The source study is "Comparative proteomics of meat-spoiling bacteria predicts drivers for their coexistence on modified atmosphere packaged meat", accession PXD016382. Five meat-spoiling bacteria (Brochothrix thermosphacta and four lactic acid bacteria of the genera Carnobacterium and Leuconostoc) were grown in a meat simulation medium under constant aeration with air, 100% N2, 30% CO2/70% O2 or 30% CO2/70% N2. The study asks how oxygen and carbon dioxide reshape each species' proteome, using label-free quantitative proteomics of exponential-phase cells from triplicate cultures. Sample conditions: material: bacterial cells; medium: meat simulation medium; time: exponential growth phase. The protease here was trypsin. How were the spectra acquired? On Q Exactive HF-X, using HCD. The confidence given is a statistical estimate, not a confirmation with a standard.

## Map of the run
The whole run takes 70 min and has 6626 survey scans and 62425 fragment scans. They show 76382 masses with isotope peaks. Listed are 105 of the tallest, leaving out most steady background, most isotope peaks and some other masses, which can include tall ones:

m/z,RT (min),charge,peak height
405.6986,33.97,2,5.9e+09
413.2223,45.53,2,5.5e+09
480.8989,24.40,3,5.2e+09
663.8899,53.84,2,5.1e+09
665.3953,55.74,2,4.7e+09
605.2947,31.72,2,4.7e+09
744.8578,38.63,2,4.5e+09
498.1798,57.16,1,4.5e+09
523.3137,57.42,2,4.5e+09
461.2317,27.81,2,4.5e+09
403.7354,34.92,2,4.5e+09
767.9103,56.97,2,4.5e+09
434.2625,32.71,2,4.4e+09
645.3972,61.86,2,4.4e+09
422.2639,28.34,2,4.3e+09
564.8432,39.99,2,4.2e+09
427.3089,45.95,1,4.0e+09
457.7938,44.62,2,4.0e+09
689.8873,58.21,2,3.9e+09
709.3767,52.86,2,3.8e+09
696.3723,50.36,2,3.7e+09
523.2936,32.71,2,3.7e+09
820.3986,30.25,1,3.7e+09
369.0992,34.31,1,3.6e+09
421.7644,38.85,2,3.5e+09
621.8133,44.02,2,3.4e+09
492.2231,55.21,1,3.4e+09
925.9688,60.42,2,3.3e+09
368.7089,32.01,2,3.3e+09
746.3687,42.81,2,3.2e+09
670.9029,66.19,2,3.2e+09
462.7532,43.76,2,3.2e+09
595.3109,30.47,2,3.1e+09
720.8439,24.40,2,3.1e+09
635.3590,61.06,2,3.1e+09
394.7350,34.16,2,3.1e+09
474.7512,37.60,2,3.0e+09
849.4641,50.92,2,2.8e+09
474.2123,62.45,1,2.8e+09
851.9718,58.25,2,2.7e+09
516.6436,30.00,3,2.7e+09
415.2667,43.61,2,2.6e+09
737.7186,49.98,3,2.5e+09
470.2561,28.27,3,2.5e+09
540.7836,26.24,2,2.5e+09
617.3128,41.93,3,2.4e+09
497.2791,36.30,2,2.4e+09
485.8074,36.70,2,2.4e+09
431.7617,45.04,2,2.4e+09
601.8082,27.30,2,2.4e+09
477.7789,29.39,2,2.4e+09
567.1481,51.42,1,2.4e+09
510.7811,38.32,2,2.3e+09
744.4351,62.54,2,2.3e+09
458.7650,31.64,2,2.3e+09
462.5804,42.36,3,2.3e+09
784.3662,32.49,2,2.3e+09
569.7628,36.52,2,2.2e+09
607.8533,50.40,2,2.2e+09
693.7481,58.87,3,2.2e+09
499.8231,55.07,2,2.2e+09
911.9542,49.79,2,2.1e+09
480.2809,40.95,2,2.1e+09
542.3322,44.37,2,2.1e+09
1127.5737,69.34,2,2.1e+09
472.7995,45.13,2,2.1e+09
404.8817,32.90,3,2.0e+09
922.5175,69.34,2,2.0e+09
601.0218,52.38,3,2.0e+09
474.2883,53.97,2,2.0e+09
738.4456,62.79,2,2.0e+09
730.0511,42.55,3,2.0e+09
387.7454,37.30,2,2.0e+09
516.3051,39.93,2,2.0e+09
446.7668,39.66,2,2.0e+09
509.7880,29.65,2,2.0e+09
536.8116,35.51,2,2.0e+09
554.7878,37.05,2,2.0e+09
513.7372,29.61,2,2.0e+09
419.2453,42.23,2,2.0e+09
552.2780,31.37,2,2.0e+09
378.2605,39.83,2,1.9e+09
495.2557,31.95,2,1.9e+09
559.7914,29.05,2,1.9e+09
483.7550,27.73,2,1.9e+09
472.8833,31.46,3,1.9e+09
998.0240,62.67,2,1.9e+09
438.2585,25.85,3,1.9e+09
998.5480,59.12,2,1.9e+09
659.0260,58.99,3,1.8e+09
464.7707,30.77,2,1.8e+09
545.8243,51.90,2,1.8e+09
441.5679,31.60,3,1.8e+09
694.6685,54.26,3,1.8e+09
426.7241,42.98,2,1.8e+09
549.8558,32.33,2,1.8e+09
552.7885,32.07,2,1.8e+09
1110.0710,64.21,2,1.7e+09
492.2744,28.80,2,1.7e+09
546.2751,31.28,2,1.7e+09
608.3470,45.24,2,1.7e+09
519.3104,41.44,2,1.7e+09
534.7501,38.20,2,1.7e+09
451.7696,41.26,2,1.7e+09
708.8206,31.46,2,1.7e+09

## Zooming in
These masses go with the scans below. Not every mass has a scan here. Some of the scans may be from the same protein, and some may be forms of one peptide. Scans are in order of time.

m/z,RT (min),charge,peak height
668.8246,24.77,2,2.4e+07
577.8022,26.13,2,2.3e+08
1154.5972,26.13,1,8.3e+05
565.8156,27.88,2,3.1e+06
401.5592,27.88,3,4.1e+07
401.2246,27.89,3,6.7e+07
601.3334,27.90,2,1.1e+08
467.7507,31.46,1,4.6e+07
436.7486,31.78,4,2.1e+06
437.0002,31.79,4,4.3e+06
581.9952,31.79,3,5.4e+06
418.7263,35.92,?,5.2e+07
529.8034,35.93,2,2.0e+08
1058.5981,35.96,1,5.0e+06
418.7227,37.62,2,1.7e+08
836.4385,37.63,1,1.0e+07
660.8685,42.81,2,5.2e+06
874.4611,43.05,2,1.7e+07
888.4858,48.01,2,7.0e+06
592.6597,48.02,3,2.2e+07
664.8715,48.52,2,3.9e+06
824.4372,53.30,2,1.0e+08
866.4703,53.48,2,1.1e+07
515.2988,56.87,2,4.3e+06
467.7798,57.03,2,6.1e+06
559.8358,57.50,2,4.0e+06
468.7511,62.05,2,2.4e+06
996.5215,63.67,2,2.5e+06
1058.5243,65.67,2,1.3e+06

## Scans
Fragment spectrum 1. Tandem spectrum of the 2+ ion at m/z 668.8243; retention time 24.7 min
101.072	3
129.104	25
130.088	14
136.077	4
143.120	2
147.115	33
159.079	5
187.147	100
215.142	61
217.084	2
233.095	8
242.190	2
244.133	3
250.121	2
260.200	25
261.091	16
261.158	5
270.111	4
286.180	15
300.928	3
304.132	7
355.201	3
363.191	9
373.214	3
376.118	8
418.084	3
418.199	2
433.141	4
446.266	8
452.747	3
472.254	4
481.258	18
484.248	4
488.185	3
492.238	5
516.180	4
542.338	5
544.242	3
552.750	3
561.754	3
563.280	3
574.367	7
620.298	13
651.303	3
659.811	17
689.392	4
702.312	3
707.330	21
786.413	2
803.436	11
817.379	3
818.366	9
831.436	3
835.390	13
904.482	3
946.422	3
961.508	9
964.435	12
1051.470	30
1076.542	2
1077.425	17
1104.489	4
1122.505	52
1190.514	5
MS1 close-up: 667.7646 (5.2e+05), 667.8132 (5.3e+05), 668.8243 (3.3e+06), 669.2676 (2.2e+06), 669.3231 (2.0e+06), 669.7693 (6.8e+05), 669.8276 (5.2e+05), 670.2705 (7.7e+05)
Explained peaks: [(101.072, "immonium Q"), (129.104, "y1-18"), (130.088, "y1-17"), (147.115, "y1"), (159.079, "int(AS)"), (187.147, "a2"), (215.142, "b2"), (217.084, "int(SE)"), (286.180, "b3"), (355.201, "b4-18"), (363.191, "y3"), (373.214, "b4"), (418.199, "y8^2"), (484.248, "b5-18"), (492.238, "y4"), (552.750, "y11-18^2"), (561.754, "y11^2"), (563.280, "y5"), (620.298, "y6"), (707.330, "y7"), (817.379, "y8-18"), (818.366, "y8-17"), (835.390, "y8"), (946.422, "y9-18"), (964.435, "y9"), (1051.470, "y10"), (1104.489, "y11-18"), (1122.505, "y11")]
Peptide call: TLASEQSGAESEK - high, 99%

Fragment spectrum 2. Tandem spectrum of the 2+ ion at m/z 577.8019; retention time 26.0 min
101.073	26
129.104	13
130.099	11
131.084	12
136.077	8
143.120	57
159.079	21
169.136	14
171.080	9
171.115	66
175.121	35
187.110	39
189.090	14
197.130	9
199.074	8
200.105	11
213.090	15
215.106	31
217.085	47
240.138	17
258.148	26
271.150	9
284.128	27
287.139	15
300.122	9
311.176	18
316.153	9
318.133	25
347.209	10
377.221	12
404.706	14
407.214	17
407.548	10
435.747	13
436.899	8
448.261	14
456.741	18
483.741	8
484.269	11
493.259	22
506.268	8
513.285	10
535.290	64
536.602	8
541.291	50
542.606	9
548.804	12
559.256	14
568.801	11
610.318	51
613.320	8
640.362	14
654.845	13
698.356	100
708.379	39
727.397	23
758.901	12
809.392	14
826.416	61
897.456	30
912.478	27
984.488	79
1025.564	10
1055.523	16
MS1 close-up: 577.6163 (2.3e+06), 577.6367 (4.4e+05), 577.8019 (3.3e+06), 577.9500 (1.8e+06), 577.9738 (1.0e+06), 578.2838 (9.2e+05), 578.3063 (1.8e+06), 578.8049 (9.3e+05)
Explained peaks: [(101.073, "immonium Q"), (131.084, "int(AS-28)"), (136.077, "immonium Y"), (143.120, "a2"), (159.079, "int(AS)"), (171.115, "b2"), (175.121, "y1"), (200.105, "int(AQ)"), (240.138, "b3-18"), (258.148, "b3"), (287.139, "int(SAQ)"), (311.176, "b4-18"), (377.221, "y3"), (404.706, "y7-18^2"), (448.261, "y4"), (483.741, "y9-18^2"), (535.290, "y5"), (568.801, "p-18^2"), (698.356, "y6"), (809.392, "y7-17"), (826.416, "y7"), (897.456, "y8"), (984.488, "y9"), (1055.523, "y10")]
Peptide call: VASAQYSATTR - high, 99%

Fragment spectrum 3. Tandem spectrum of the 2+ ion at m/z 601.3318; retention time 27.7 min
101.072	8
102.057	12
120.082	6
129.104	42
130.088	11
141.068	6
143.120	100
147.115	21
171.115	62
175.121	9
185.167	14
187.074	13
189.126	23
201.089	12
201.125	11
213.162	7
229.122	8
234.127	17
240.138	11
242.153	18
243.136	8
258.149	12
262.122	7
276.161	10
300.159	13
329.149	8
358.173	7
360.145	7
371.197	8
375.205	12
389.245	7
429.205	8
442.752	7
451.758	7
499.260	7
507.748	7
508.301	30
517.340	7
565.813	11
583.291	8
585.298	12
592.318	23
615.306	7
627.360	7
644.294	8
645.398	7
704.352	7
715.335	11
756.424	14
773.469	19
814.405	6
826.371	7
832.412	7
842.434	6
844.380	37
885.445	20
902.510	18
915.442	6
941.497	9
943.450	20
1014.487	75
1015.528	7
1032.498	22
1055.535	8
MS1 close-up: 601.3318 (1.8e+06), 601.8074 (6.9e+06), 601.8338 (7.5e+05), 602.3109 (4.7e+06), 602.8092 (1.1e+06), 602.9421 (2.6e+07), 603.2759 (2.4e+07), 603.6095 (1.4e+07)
Explained peaks: [(101.072, "immonium Q"), (102.057, "immonium E"), (129.104, "y1-18"), (130.088, "y1-17"), (147.115, "y1"), (187.074, "b2"), (258.149, "y2-18"), (276.161, "y2"), (300.159, "b3"), (389.245, "y3"), (429.205, "b4"), (442.752, "y7-18^2"), (451.758, "y7^2"), (508.301, "y8^2"), (517.340, "y4"), (565.813, "y9^2"), (645.398, "y5"), (773.469, "y6"), (902.510, "y7")]
Peptide call: ADLEQQKLEK - high, 99%
Probable second peptide in the scan: AVAEQKEEEVA (2+, m/z 601.81): b2 171.115, y2 189.126, b3 242.153, b4 371.197, b5 499.260, y6 704.352, y7 832.412, b8 885.445, b9 1014.487, y9 1032.498

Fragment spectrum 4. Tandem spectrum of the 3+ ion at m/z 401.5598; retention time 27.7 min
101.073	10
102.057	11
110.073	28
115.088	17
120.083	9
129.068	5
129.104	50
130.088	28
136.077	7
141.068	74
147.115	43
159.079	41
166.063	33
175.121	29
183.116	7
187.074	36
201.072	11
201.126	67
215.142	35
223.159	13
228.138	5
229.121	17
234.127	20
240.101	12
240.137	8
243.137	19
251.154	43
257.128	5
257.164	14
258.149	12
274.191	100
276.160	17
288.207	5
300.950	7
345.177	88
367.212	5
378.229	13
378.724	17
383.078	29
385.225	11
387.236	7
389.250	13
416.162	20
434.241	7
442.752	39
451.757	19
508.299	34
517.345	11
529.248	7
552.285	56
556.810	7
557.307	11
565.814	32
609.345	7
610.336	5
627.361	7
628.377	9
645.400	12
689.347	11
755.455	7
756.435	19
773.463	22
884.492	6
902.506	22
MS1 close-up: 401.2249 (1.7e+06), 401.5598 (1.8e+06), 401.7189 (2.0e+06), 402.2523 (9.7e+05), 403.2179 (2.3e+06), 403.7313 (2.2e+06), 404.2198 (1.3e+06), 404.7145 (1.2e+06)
Explained peaks: [(101.073, "immonium Q"), (102.057, "immonium E"), (129.104, "y1-18"), (130.088, "y1-17"), (147.115, "y1"), (159.079, "a2"), (187.074, "b2"), (258.149, "y2-18"), (276.160, "y2"), (378.229, "y6-18^2"), (378.724, "y6-17^2"), (385.225, "int(QQK)"), (387.236, "y6^2"), (442.752, "y7-18^2"), (451.757, "y7^2"), (508.299, "y8^2"), (517.345, "y4"), (556.810, "y9-18^2"), (557.307, "y9-17^2"), (565.814, "y9^2"), (628.377, "y5-17"), (645.400, "y5"), (755.455, "y6-18"), (756.435, "y6-17"), (773.463, "y6"), (884.492, "y7-18"), (902.506, "y7")]
Peptide call: ADLEQQKLEK picked at isotope +1 - high, 99%

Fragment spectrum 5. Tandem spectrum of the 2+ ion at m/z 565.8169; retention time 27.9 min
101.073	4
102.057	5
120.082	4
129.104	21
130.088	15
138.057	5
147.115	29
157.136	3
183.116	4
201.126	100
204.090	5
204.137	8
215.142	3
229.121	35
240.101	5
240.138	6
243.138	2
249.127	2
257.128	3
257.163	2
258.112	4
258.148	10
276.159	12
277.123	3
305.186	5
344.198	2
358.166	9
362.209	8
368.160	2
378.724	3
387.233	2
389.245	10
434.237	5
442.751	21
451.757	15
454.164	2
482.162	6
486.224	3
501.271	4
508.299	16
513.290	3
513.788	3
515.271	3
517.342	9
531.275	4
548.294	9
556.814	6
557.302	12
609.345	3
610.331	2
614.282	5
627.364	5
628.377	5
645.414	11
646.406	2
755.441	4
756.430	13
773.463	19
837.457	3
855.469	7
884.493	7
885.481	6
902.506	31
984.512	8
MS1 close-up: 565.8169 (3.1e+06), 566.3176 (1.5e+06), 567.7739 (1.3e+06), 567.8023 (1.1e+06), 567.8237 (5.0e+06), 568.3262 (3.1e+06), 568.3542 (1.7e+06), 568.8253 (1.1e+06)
Compared with scan 3, the neutral mass is about 71.03 Da lighter. The two peak together, so the shorter may have broken off the longer in the ion source. Shared peaks include that scan's y1, y2, y3, y4, y6, y7, y7^2 and y8^2. Moved by the same mass: scan 3's b4 to 358.166 (b3 here).
Explained peaks: [(101.073, "immonium Q"), (102.057, "immonium E"), (129.104, "y1-18"), (130.088, "y1-17"), (147.115, "y1"), (201.126, "a2"), (215.142, "int(LE-28)"), (229.121, "b2"), (240.101, "int(EQ-18)"), (243.138, "int(LE)"), (257.128, "int(QQ)"), (257.163, "int(QK)"), (258.112, "int(EQ)"), (258.148, "y2-18"), (276.159, "y2"), (358.166, "b3"), (378.724, "y6-17^2"), (387.233, "y6^2"), (389.245, "y3"), (442.751, "y7-18^2"), (451.757, "y7^2"), (486.224, "b4"), (508.299, "y8^2"), (517.342, "y4"), (556.814, "p-18^2"), (557.302, "p-17^2"), (614.282, "b5"), (628.377, "y5-17"), (756.430, "y6-17"), (773.463, "y6"), (837.457, "b7-18"), (855.469, "b7"), (884.493, "y7-18"), (885.481, "y7-17"), (902.506, "y7"), (984.512, "b8")]
Peptide call: DLEQQKLEK - high, 99%

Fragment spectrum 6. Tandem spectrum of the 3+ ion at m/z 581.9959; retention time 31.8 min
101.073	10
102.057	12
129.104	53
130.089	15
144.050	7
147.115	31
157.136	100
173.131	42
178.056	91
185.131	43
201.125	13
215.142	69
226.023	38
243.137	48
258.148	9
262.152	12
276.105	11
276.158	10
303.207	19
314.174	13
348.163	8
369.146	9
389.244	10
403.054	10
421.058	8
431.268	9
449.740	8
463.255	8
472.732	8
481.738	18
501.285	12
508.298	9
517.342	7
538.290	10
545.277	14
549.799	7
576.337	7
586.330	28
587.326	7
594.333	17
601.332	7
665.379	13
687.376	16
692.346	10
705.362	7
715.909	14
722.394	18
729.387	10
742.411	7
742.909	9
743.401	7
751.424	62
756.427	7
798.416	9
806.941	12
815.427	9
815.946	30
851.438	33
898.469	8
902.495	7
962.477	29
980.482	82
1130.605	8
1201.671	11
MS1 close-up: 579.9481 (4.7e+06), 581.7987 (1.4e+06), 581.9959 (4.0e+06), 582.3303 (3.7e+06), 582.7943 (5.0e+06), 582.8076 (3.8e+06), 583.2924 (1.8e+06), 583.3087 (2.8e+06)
Relative to scan 3, this peptide measures about 542.32 Da heavier. Recurring here: that scan's y1, y2, y3, y4, y7 and y8^2. Shifted by that mass: scan 3's b2 to 729.387 (b7 here).
Explained peaks: [(101.073, "immonium Q"), (102.057, "immonium E"), (129.104, "y1-18"), (130.089, "y1-17"), (147.115, "y1"), (215.142, "a2"), (243.137, "b2"), (258.148, "y2-18"), (276.158, "y2"), (314.174, "b3"), (389.244, "y3"), (501.285, "y13^3"), (508.298, "y8^2"), (517.342, "y4"), (601.332, "y10^2"), (665.379, "y11^2"), (715.909, "y12^2"), (729.387, "b7"), (742.411, "y13-18^2"), (742.909, "y13-17^2"), (751.424, "y13^2"), (756.427, "y6-17"), (806.941, "y14-18^2"), (815.946, "y14^2"), (902.495, "y7")]
Peptide call: LEATKADLEQQKLEK - high, 99%
Probable second peptide in the scan: SIM[+15.9949]QTPQVDK (2+, m/z 581.80): b2 201.125, b3 348.163, y5 586.330, y6 687.376, y8 962.477

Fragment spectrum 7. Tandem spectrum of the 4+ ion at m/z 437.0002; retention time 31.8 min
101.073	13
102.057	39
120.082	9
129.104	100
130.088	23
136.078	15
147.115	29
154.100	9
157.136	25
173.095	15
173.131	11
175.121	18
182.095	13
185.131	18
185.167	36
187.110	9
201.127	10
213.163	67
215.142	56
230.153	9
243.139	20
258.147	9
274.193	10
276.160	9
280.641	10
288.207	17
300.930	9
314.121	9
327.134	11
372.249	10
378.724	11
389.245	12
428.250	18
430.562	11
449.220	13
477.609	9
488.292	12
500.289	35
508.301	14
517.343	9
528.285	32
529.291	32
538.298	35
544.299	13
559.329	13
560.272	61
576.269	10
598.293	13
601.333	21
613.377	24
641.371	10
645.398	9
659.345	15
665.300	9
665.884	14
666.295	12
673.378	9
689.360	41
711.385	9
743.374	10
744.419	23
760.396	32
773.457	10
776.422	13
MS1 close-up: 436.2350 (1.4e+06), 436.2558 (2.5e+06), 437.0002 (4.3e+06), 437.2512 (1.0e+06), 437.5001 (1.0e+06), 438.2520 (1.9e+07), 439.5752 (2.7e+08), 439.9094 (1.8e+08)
Explained peaks: [(101.073, "immonium Q"), (102.057, "immonium E"), (129.104, "y1-18"), (130.088, "y1-17"), (147.115, "y1"), (215.142, "a2"), (243.139, "b2"), (258.147, "y2-18"), (276.160, "y2"), (378.724, "y6-17^2"), (389.245, "y3"), (477.609, "y12^3"), (508.301, "y8^2"), (517.343, "y4"), (544.299, "y14^3"), (601.333, "y10^2"), (645.398, "y5"), (711.385, "b7-18"), (773.457, "y6")]
Peptide call: LEATKADLEQQKLEK picked at isotope +1 - high, 99%

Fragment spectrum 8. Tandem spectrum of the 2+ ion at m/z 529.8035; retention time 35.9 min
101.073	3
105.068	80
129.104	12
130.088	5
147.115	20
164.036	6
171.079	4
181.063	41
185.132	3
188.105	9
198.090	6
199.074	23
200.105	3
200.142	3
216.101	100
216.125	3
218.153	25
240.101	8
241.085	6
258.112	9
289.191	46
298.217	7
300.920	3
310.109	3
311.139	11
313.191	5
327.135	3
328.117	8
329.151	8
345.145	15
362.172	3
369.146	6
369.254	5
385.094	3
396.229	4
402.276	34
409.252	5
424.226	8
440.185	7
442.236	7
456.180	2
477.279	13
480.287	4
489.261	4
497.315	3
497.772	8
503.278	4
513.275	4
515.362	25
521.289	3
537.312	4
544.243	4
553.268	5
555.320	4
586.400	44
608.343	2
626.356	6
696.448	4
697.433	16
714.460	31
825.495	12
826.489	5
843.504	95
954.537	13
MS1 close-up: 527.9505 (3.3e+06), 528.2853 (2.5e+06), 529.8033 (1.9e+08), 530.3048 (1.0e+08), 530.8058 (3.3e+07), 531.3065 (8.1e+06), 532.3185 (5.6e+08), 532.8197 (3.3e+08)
Explained peaks: [(101.073, "immonium Q"), (129.104, "y1-18"), (130.088, "y1-17"), (147.115, "y1"), (185.132, "int(AL)"), (188.105, "a2"), (198.090, "b2-18"), (199.074, "b2-17"), (200.105, "int(QA)"), (200.142, "y2-18"), (216.101, "b2"), (218.153, "y2"), (240.101, "int(QE-18)"), (258.112, "int(QE)"), (289.191, "y3"), (298.217, "int(ALL)"), (311.139, "int(EQA-18)"), (313.191, "int(QAL)"), (327.135, "b3-18"), (328.117, "b3-17"), (329.151, "int(EQA)"), (345.145, "b3"), (369.254, "int(ALLA)"), (402.276, "y4"), (442.236, "int(EQAL)"), (456.180, "b4-17"), (477.279, "y9-18^2"), (515.362, "y5"), (521.289, "p-17^2"), (544.243, "b5"), (586.400, "y6"), (697.433, "y7-17"), (714.460, "y7"), (825.495, "y8-18"), (843.504, "y8"), (954.537, "y9-17")]
Peptide call: SQEQALLAAK - high, 99%

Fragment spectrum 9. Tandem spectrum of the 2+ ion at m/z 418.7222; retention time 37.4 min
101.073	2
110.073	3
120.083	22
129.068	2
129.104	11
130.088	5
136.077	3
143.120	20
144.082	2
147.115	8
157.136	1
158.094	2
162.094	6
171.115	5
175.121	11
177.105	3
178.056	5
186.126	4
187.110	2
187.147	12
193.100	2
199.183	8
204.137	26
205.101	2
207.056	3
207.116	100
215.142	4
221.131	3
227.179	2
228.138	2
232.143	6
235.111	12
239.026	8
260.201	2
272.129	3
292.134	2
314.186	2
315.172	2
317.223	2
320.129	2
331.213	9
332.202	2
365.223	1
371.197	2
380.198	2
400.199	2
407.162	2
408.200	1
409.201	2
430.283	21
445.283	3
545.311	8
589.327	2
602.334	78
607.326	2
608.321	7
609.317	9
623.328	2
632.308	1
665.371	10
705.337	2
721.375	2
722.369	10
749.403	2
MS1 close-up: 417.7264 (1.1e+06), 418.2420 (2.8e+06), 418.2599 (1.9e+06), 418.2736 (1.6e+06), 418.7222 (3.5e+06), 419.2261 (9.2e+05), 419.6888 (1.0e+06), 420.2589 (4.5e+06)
Explained peaks: [(120.083, "immonium F"), (158.094, "y1-17"), (175.121, "y1"), (177.105, "int(FG-28)"), (205.101, "int(FG)"), (207.116, "a2"), (232.143, "y2"), (235.111, "b2"), (272.129, "int(GDV)"), (292.134, "b3"), (314.186, "y3-17"), (320.129, "int(FGD)"), (331.213, "y3"), (371.197, "int(GDVV)"), (407.162, "b4"), (430.283, "y4"), (545.311, "y5"), (602.334, "y6"), (749.403, "y7")]
Peptide call: SFGDVVGR - high, 99%

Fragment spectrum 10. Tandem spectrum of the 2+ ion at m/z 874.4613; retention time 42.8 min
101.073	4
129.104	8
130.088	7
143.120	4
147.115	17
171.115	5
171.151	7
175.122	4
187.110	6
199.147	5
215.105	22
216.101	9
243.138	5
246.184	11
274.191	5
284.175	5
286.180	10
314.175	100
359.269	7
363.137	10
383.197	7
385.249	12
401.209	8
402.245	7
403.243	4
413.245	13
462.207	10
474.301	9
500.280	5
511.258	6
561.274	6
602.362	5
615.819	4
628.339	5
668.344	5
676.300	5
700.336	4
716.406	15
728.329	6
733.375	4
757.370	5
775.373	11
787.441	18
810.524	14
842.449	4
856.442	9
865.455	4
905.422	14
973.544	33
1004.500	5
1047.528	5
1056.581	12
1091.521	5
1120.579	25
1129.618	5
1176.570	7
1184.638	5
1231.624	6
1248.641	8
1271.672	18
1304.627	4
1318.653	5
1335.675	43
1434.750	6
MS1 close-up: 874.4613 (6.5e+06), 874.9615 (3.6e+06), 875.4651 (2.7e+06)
Explained peaks: [(101.073, "immonium Q"), (129.104, "y1-18"), (130.088, "y1-17"), (147.115, "y1"), (171.151, "int(VV-28)"), (187.110, "a2"), (199.147, "int(VV)"), (215.105, "b2"), (216.101, "int(SQ)"), (246.184, "y2"), (286.180, "a3"), (314.175, "b3"), (359.269, "y3"), (363.137, "int(SQM[+15.9949])"), (385.249, "a4"), (401.209, "int(DVVS)"), (413.245, "b4"), (462.207, "int(VSQM[+15.9949])"), (474.301, "y4"), (500.280, "b5"), (602.362, "y5"), (615.819, "y11-18^2"), (628.339, "b6"), (668.344, "y12^2"), (716.406, "y6"), (757.370, "b7-18"), (775.373, "b7"), (787.441, "y7"), (856.442, "b8-18"), (865.455, "p-18^2"), (973.544, "y9"), (1056.581, "y10-64"), (1120.579, "y10"), (1184.638, "y11-64"), (1231.624, "y11-17"), (1248.641, "y11"), (1271.672, "y12-64"), (1318.653, "y12-17"), (1335.675, "y12"), (1434.750, "y13")]
Peptide call: VDVVSQM[+15.9949]VSANQDLVK - high, 99%

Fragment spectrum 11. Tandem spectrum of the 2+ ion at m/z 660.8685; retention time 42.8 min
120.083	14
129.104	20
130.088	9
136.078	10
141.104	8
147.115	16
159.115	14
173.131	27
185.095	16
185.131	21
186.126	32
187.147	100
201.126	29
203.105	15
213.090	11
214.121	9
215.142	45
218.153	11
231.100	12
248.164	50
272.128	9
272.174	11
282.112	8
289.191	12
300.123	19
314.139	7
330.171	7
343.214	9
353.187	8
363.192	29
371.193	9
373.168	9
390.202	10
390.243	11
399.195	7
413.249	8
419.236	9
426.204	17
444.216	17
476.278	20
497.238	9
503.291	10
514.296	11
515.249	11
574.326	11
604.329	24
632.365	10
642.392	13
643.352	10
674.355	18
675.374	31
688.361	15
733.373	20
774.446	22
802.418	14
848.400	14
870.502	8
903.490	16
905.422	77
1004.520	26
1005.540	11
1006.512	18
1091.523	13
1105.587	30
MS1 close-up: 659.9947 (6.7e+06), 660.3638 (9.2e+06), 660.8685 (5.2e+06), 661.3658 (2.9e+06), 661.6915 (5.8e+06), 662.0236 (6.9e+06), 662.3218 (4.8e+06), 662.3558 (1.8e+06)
Explained peaks: [(129.104, "y1-18"), (130.088, "y1-17"), (147.115, "y1"), (187.147, "a2"), (215.142, "b2"), (330.171, "int(TEV)"), (390.202, "y3"), (503.291, "y4"), (574.326, "y5"), (675.374, "y6"), (774.446, "y7"), (903.490, "y8"), (1105.587, "y10")]
Peptide call: TLTTEVTALNEK picked at isotope +1 - high, 99%

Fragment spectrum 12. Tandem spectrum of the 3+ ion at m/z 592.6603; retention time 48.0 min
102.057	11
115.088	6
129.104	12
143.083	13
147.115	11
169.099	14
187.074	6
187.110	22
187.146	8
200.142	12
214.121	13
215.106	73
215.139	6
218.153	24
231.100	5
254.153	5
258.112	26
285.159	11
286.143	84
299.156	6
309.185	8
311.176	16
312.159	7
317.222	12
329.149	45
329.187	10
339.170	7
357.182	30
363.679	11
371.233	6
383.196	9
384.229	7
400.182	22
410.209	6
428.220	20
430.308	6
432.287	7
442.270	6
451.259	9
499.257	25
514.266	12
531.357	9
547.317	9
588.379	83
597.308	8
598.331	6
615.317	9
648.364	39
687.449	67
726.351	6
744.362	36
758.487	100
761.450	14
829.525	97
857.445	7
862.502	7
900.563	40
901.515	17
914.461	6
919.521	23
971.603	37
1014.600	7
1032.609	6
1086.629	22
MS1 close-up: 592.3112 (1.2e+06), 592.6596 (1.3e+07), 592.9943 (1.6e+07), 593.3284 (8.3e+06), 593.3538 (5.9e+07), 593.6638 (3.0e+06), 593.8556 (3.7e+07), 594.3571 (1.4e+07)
Explained peaks: [(102.057, "immonium E"), (129.104, "y1-18"), (147.115, "y1"), (200.142, "y2-18"), (218.153, "y2"), (258.112, "int(DAA)"), (299.156, "b6-18^2"), (363.679, "b7-18^2"), (432.287, "y4"), (451.259, "y9-18^2"), (499.257, "b10-18^2"), (514.266, "b5"), (547.317, "y5"), (597.308, "b6-18"), (615.317, "b6"), (648.364, "y6"), (726.351, "b7-18"), (744.362, "b7"), (761.450, "y7"), (857.445, "b8"), (862.502, "y8"), (901.515, "y9-18"), (914.461, "b9"), (919.521, "y9"), (1014.600, "y10-18"), (1032.609, "y10")]
Peptide call: KDAAQTEIGTITDTIAK - high, 99%
Probable second peptide in the scan: VDAAAAVGTLVAK (2+, m/z 593.35): b2 215.106, b3 286.143, y3 317.222, b4 357.182, b5 428.220, y4 430.308, y5 531.357, y6 588.379, b7 598.331, y7 687.449, y8 758.487, y9 829.525, y10 900.563, y11 971.603, y12 1086.629

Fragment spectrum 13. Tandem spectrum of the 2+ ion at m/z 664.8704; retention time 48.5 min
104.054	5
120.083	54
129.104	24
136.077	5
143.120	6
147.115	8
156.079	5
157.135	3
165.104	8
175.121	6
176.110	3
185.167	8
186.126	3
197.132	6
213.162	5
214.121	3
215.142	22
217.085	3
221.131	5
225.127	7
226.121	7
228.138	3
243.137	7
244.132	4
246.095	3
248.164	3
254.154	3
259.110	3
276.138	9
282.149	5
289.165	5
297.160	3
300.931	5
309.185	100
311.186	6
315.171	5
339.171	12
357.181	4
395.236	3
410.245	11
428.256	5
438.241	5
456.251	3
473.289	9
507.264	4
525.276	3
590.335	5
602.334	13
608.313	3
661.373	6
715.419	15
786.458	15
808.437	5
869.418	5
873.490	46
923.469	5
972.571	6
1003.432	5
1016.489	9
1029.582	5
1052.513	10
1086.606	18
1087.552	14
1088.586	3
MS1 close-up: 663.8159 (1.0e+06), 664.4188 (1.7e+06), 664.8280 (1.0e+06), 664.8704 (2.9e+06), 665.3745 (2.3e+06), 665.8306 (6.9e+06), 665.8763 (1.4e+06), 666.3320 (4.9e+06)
Explained peaks: [(175.121, "y1"), (214.121, "int(GGV)"), (215.142, "a2"), (225.127, "b2-18"), (228.138, "int(LGG)"), (243.137, "b2"), (282.149, "b3-18"), (289.165, "y2"), (339.171, "b4-18"), (357.181, "b4"), (428.256, "a5"), (438.241, "b5-18"), (456.251, "b5"), (473.289, "y4"), (525.276, "b6-18"), (602.334, "y5"), (715.419, "y6"), (786.458, "y7"), (873.490, "y8"), (1029.582, "y10"), (1086.606, "y11")]
Peptide call: ELGGVSAIEAINR - high, 99%
Probable second peptide in the scan: DKAFMEDVFTK (2+, m/z 665.83): y1 147.115, b2 244.132, y2 248.164, b3 315.171, y3 395.236, y7 869.418, y8 1016.489

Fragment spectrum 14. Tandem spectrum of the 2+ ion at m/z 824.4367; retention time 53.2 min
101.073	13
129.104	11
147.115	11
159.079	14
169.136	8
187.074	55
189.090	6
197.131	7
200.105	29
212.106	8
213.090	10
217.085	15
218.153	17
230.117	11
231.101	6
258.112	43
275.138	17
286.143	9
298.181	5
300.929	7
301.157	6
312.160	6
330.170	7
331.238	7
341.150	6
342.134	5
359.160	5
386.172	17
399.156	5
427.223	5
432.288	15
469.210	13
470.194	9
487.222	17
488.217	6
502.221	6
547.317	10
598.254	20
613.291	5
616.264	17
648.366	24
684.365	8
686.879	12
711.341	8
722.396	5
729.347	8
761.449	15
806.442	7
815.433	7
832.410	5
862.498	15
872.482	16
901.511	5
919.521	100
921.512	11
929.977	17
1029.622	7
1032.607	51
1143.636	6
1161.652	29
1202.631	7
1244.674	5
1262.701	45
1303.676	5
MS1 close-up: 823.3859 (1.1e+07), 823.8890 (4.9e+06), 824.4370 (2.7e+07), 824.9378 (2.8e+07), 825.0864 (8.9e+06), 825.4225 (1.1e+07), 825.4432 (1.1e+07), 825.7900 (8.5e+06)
Relative to scan 12, this peptide measures about 128.10 Da lighter. The peaks in common include scan 12's y2, y4, y5, y6, y7, y8, y9 and y10. Moved by the same mass: scan 12's b5 to 386.172 (b4 here), b6 to 487.222 (b5 here), b7 to 616.264 (b6 here), b8 to 729.347 (b7 here).
Explained peaks: [(101.073, "immonium Q"), (129.104, "y1-18"), (147.115, "y1"), (159.079, "a2"), (187.074, "b2"), (189.090, "int(TD-28)"), (200.105, "int(AQ)"), (213.090, "int(TE-18)"), (217.085, "int(TD)"), (218.153, "y2"), (230.117, "a3"), (231.101, "int(TE)"), (258.112, "b3"), (301.157, "int(AQT)"), (312.160, "int(ITD-18)"), (330.170, "int(ITD)"), (331.238, "y3"), (341.150, "int(QTE-18)"), (359.160, "int(QTE)"), (386.172, "b4"), (432.288, "y4"), (469.210, "b5-18"), (470.194, "b5-17"), (487.222, "b5"), (547.317, "y5"), (598.254, "b6-18"), (616.264, "b6"), (648.366, "y6"), (686.879, "y13-18^2"), (711.341, "b7-18"), (722.396, "y14-18^2"), (729.347, "b7"), (761.449, "y7"), (815.433, "p-18^2"), (862.498, "y8"), (901.511, "y9-18"), (919.521, "y9"), (1032.607, "y10"), (1143.636, "y11-18"), (1161.652, "y11"), (1262.701, "y12")]
Peptide call: DAAQTEIGTITDTIAK - high, 99%

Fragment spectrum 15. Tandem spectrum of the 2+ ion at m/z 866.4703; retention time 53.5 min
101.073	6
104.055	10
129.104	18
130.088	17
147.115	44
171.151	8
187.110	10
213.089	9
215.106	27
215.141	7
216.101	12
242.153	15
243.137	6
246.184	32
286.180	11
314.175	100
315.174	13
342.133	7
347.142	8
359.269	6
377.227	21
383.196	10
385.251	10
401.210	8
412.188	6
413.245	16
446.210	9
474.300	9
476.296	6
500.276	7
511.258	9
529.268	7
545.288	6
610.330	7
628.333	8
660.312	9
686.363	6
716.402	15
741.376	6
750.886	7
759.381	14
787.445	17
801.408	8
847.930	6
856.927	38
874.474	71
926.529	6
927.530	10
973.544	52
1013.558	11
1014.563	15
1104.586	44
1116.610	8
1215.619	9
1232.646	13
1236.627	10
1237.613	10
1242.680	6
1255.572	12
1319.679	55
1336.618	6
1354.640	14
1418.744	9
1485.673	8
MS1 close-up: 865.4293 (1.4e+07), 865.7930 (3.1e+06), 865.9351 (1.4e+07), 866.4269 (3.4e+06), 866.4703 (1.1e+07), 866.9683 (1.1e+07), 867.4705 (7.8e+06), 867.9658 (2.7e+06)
Relative to scan 10, the neutral mass is about 15.98 Da lighter. Shared peaks include scan 10's b6, y1, y2, y3, y4, y6, y7 and y9. Moved by the same mass: scan 10's b7 to 759.381, y10 to 1104.586, y11 to 1232.646, y12 to 1319.679, y13 to 1418.744.
Explained peaks: [(101.073, "immonium Q"), (104.055, "immonium M"), (129.104, "y1-18"), (130.088, "y1-17"), (147.115, "y1"), (187.110, "a2"), (215.106, "b2"), (216.101, "int(SQ)"), (246.184, "y2"), (286.180, "a3"), (314.175, "b3"), (347.142, "int(SQM)"), (359.269, "y3"), (385.251, "a4"), (401.210, "int(DVVS)"), (413.245, "b4"), (446.210, "int(VSQM)"), (474.300, "y4"), (500.276, "b5"), (610.330, "b6-18"), (628.333, "b6"), (716.402, "y6"), (741.376, "b7-18"), (759.381, "b7"), (787.445, "y7"), (874.474, "y8"), (973.544, "y9"), (1104.586, "y10"), (1215.619, "y11-17"), (1232.646, "y11"), (1319.679, "y12"), (1418.744, "y13")]
Peptide call: VDVVSQMVSANQDLVK - fairly high, 90%
Probable second peptide in the scan: ETEEDLSHELAVMVK (2+, m/z 865.43): y3 377.227, y4 476.296, y8 926.529, y9 1013.558

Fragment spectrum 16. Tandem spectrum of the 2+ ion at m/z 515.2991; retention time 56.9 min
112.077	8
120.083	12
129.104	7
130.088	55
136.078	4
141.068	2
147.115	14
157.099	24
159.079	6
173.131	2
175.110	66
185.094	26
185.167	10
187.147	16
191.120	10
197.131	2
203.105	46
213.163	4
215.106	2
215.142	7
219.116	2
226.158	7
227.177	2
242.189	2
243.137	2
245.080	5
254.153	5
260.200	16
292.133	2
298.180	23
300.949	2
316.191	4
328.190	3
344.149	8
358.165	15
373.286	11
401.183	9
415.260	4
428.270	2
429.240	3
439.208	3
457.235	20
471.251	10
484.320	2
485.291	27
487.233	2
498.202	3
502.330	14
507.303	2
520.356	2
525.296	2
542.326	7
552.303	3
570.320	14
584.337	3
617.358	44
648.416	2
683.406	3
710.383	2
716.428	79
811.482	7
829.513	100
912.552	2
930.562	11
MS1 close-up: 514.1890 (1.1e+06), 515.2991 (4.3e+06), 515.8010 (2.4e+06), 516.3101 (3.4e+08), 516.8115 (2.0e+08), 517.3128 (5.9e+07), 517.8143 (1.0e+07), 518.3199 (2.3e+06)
Explained peaks: [(120.083, "immonium F"), (129.104, "y1-18"), (130.088, "y1-17"), (136.078, "immonium Y"), (147.115, "y1"), (191.120, "a2"), (219.116, "b2"), (242.189, "y2-18"), (260.200, "y2"), (373.286, "y3"), (520.356, "y4"), (648.416, "y5"), (811.482, "y6")]
Peptide call: AFYQFLLK - high, 99%

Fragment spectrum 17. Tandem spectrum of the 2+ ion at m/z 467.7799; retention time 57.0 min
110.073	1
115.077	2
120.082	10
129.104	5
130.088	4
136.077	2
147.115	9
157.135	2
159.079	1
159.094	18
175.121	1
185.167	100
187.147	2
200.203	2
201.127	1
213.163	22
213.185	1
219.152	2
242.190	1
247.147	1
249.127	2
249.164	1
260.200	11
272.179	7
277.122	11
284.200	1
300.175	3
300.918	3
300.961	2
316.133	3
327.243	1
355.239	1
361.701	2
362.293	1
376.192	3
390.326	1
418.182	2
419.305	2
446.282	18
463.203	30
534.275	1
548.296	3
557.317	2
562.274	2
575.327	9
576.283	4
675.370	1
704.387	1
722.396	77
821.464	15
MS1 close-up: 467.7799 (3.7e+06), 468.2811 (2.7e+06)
Explained peaks: [(120.082, "immonium F"), (129.104, "y1-18"), (130.088, "y1-17"), (147.115, "y1"), (159.094, "immonium W"), (185.167, "a2"), (213.163, "b2"), (219.152, "int(VF-28)"), (242.190, "y2-18"), (247.147, "int(VF)"), (249.127, "int(FE-28)"), (260.200, "y2"), (272.179, "int(WI-28)"), (277.122, "int(FE)"), (300.175, "int(WI)"), (316.133, "int(EW)"), (361.701, "y5^2"), (376.192, "int(VFE)"), (446.282, "y3"), (463.203, "int(FEW)"), (557.317, "y4-18"), (562.274, "int(VFEW)"), (575.327, "y4"), (704.387, "y5-18"), (722.396, "y5"), (821.464, "y6")]
Peptide call: LVFEWIK - fairly high, 95%

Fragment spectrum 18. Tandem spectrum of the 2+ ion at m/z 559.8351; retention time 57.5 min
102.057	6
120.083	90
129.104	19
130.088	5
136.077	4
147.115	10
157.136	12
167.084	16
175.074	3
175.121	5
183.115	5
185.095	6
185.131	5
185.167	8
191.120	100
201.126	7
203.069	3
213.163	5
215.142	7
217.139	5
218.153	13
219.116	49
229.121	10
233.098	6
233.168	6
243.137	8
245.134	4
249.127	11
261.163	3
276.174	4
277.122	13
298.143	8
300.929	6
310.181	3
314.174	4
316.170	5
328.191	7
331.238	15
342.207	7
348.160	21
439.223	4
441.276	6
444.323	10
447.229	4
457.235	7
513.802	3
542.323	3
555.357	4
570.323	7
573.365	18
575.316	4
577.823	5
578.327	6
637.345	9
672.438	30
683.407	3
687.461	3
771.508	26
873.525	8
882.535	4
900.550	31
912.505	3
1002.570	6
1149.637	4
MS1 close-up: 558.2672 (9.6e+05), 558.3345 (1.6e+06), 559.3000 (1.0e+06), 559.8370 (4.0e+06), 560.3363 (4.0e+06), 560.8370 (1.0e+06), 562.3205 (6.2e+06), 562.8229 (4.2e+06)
Explained peaks: [(102.057, "immonium E"), (120.083, "immonium F"), (129.104, "y1-18"), (130.088, "y1-17"), (147.115, "y1"), (157.136, "int(LA-28)"), (185.131, "int(LA)"), (191.120, "a2"), (201.126, "y2-17"), (215.142, "int(EI-28)"), (218.153, "y2"), (219.116, "b2"), (229.121, "int(EV)"), (243.137, "int(EI)"), (249.127, "int(FE-28)"), (277.122, "int(FE)"), (310.181, "int(EVV-18)"), (328.191, "int(EVV)"), (331.238, "y3"), (342.207, "int(VEI)"), (348.160, "b3"), (441.276, "int(VVEI)"), (444.323, "y4"), (447.229, "b4"), (457.235, "int(EVVE)"), (555.357, "y5-18"), (573.365, "y5"), (672.438, "y6"), (771.508, "y7"), (882.535, "y8-18"), (900.550, "y8")]
Peptide call: AFEVVEILAK - high, 99%
Probable second peptide in the scan: DSIVIFEGELASLKR (3+, m/z 559.65): y1 175.121, b2 203.069, y6 687.461, y8 873.525, y9 1002.570, y10 1149.637

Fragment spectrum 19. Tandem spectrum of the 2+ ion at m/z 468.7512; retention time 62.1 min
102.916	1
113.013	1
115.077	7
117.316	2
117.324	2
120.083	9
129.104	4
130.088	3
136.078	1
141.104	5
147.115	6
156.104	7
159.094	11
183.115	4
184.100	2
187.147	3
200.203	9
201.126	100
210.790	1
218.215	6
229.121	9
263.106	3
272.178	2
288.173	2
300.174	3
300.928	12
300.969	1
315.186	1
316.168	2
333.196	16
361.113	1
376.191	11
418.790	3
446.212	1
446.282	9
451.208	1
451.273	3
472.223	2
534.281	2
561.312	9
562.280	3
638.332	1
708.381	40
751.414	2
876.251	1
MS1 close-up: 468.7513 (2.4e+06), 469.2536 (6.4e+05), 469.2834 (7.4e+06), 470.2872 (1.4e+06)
Explained peaks: [(120.083, "immonium F"), (129.104, "y1-18"), (130.088, "y1-17"), (147.115, "y1"), (159.094, "immonium W"), (201.126, "a2"), (229.121, "b2"), (263.106, "int(FD)"), (272.178, "int(LW-28)"), (300.174, "int(LW)"), (315.186, "y2-18"), (316.168, "y2-17"), (333.196, "y2"), (376.191, "b3"), (446.282, "y3"), (561.312, "y4"), (708.381, "y5")]
Peptide call: DIFDLWK - high, 99%

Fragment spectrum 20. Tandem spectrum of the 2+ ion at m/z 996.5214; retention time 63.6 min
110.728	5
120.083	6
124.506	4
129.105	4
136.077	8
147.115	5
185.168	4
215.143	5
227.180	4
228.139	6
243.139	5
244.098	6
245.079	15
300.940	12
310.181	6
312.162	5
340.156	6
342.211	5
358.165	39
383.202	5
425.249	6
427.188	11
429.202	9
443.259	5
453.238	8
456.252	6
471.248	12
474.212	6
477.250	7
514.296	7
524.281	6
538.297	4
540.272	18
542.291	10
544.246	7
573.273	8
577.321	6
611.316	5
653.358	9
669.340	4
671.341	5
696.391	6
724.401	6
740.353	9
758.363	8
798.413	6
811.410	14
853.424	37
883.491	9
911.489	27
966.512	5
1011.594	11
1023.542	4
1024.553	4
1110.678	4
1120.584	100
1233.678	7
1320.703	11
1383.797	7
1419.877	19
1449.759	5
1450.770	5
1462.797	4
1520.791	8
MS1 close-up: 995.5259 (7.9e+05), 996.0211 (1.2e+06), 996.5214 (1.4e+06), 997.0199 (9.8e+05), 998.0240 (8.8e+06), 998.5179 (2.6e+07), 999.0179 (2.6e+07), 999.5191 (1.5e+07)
Explained peaks: [(129.105, "y1-18"), (136.077, "immonium Y"), (147.115, "y1"), (227.180, "int(LI)"), (245.079, "b2"), (310.181, "y2"), (340.156, "b3-18"), (342.211, "int(DLI)"), (358.165, "b3"), (443.259, "a4"), (453.238, "b4-18"), (471.248, "b4"), (514.296, "a5"), (524.281, "b5-18"), (538.297, "y4"), (542.291, "b5"), (669.340, "y5"), (671.341, "b6"), (740.353, "b7-18"), (758.363, "b7"), (853.424, "y7"), (966.512, "y8"), (1023.542, "y9"), (1024.553, "y9 isotope"), (1120.584, "y10"), (1233.678, "y11"), (1320.703, "y12"), (1449.759, "y13"), (1450.770, "y13 isotope"), (1520.791, "y14")]
Peptide call: EDLIAESLPGLPSMLDYK picked at isotope +1 - high, 99%

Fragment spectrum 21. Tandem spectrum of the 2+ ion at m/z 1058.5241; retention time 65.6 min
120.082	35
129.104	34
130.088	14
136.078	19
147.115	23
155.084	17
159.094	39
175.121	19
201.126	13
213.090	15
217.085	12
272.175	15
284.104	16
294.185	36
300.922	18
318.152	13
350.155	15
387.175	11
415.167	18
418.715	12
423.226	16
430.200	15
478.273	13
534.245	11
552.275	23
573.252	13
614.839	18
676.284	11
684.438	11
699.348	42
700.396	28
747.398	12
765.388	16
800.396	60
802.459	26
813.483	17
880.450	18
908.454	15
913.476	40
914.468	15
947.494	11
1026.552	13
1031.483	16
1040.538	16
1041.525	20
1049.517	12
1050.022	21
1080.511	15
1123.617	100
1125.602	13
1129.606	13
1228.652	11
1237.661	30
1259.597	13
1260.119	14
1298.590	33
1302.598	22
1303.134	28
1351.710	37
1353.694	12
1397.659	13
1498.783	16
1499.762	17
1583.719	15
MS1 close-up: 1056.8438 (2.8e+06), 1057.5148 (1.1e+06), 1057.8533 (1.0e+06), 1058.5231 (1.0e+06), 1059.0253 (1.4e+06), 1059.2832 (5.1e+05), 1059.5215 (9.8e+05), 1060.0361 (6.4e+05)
Explained peaks: [(120.082, "immonium F"), (129.104, "y1-18"), (130.088, "y1-17"), (136.078, "immonium Y"), (147.115, "y1"), (155.084, "int(GP)"), (159.094, "immonium W"), (284.104, "b2-17"), (294.185, "y2"), (318.152, "int(GPY)"), (423.226, "y3"), (552.275, "y4"), (699.348, "y5"), (800.396, "y6"), (908.454, "y15^2"), (913.476, "y7"), (1026.552, "y8"), (1049.517, "p-18^2"), (1050.022, "p-17^2"), (1123.617, "y9"), (1237.661, "y10"), (1351.710, "y11"), (1498.783, "y12")]
Peptide call: WNGPYFNNPILTFEEFK - high, 99%

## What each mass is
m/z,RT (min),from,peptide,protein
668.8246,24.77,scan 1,TLASEQSGAESEK,NlpC/P60 family protein (A0AAW9JQM7)
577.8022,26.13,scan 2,VASAQYSATTR,NlpC/P60 family protein (A0AAW9JQM7)
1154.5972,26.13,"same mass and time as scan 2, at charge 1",VASAQYSATTR,NlpC/P60 family protein (A0AAW9JQM7)
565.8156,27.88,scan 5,DLEQQKLEK,NlpC/P60 family protein (A0AAW9JQM7)
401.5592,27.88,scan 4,ADLEQQKLEK picked at isotope +1,NlpC/P60 family protein (A0AAW9JQM7)
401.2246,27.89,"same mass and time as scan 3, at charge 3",ADLEQQKLEK,NlpC/P60 family protein (A0AAW9JQM7)
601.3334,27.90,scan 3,ADLEQQKLEK,NlpC/P60 family protein (A0AAW9JQM7)
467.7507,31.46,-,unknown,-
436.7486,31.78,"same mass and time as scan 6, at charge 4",LEATKADLEQQKLEK,NlpC/P60 family protein (A0AAW9JQM7)
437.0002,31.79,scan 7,LEATKADLEQQKLEK picked at isotope +1,NlpC/P60 family protein (A0AAW9JQM7)
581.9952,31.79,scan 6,LEATKADLEQQKLEK,NlpC/P60 family protein (A0AAW9JQM7)
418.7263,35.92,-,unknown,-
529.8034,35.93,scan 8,SQEQALLAAK,NlpC/P60 family protein (A0AAW9JQM7)
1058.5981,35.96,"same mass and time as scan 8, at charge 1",SQEQALLAAK,NlpC/P60 family protein (A0AAW9JQM7)
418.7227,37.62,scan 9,SFGDVVGR,NlpC/P60 family protein (A0AAW9JQM7)
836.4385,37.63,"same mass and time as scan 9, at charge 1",SFGDVVGR,NlpC/P60 family protein (A0AAW9JQM7)
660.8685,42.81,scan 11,TLTTEVTALNEK picked at isotope +1,NlpC/P60 family protein (A0AAW9JQM7)
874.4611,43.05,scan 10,VDVVSQM[+15.9949]VSANQDLVK,NlpC/P60 family protein (A0AAW9JQM7)
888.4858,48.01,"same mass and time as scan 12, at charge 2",KDAAQTEIGTITDTIAK,NlpC/P60 family protein (A0AAW9JQM7)
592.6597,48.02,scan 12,KDAAQTEIGTITDTIAK,NlpC/P60 family protein (A0AAW9JQM7)
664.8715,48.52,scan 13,ELGGVSAIEAINR,serC
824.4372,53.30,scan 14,DAAQTEIGTITDTIAK,NlpC/P60 family protein (A0AAW9JQM7)
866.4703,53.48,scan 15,VDVVSQMVSANQDLVK,NlpC/P60 family protein (A0AAW9JQM7)
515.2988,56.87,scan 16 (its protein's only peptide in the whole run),AFYQFLLK,xerC (rests on one peptide)
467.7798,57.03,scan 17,LVFEWIK,serC
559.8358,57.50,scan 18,AFEVVEILAK,Putative hemin import ATP-binding protein HrtA (A0AAW9K4P1)
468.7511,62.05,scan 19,DIFDLWK,GNAT family protein (A0AAW9K1G6)
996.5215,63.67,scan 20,EDLIAESLPGLPSMLDYK picked at isotope +1,serC
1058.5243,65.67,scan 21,WNGPYFNNPILTFEEFK,GNAT family protein (A0AAW9K1G6)

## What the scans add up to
- Scans 1, 2, 3, 4, 5, 6, 7, 8, 9, 10, 11, 12, 14 and 15: 11 peptides of NlpC/P60 family protein (RAK27_08895, A0AAW9JQM7). These scans cover residues 47-63, 84-95, 128-151, 171-195, 201-213 and 312-322 of its 384 residues.
- Scans 13, 17 and 20: 3 peptides of Phosphoserine aminotransferase (serC, A0AAW9JWW8). These scans cover residues 209-226 and 248-267 of its 361 residues.
- Scans 19 and 21: 2 peptides of GNAT family protein (RAK27_13740, A0AAW9K1G6). These scans cover residues 19-25 and 37-53 of its 185 residues.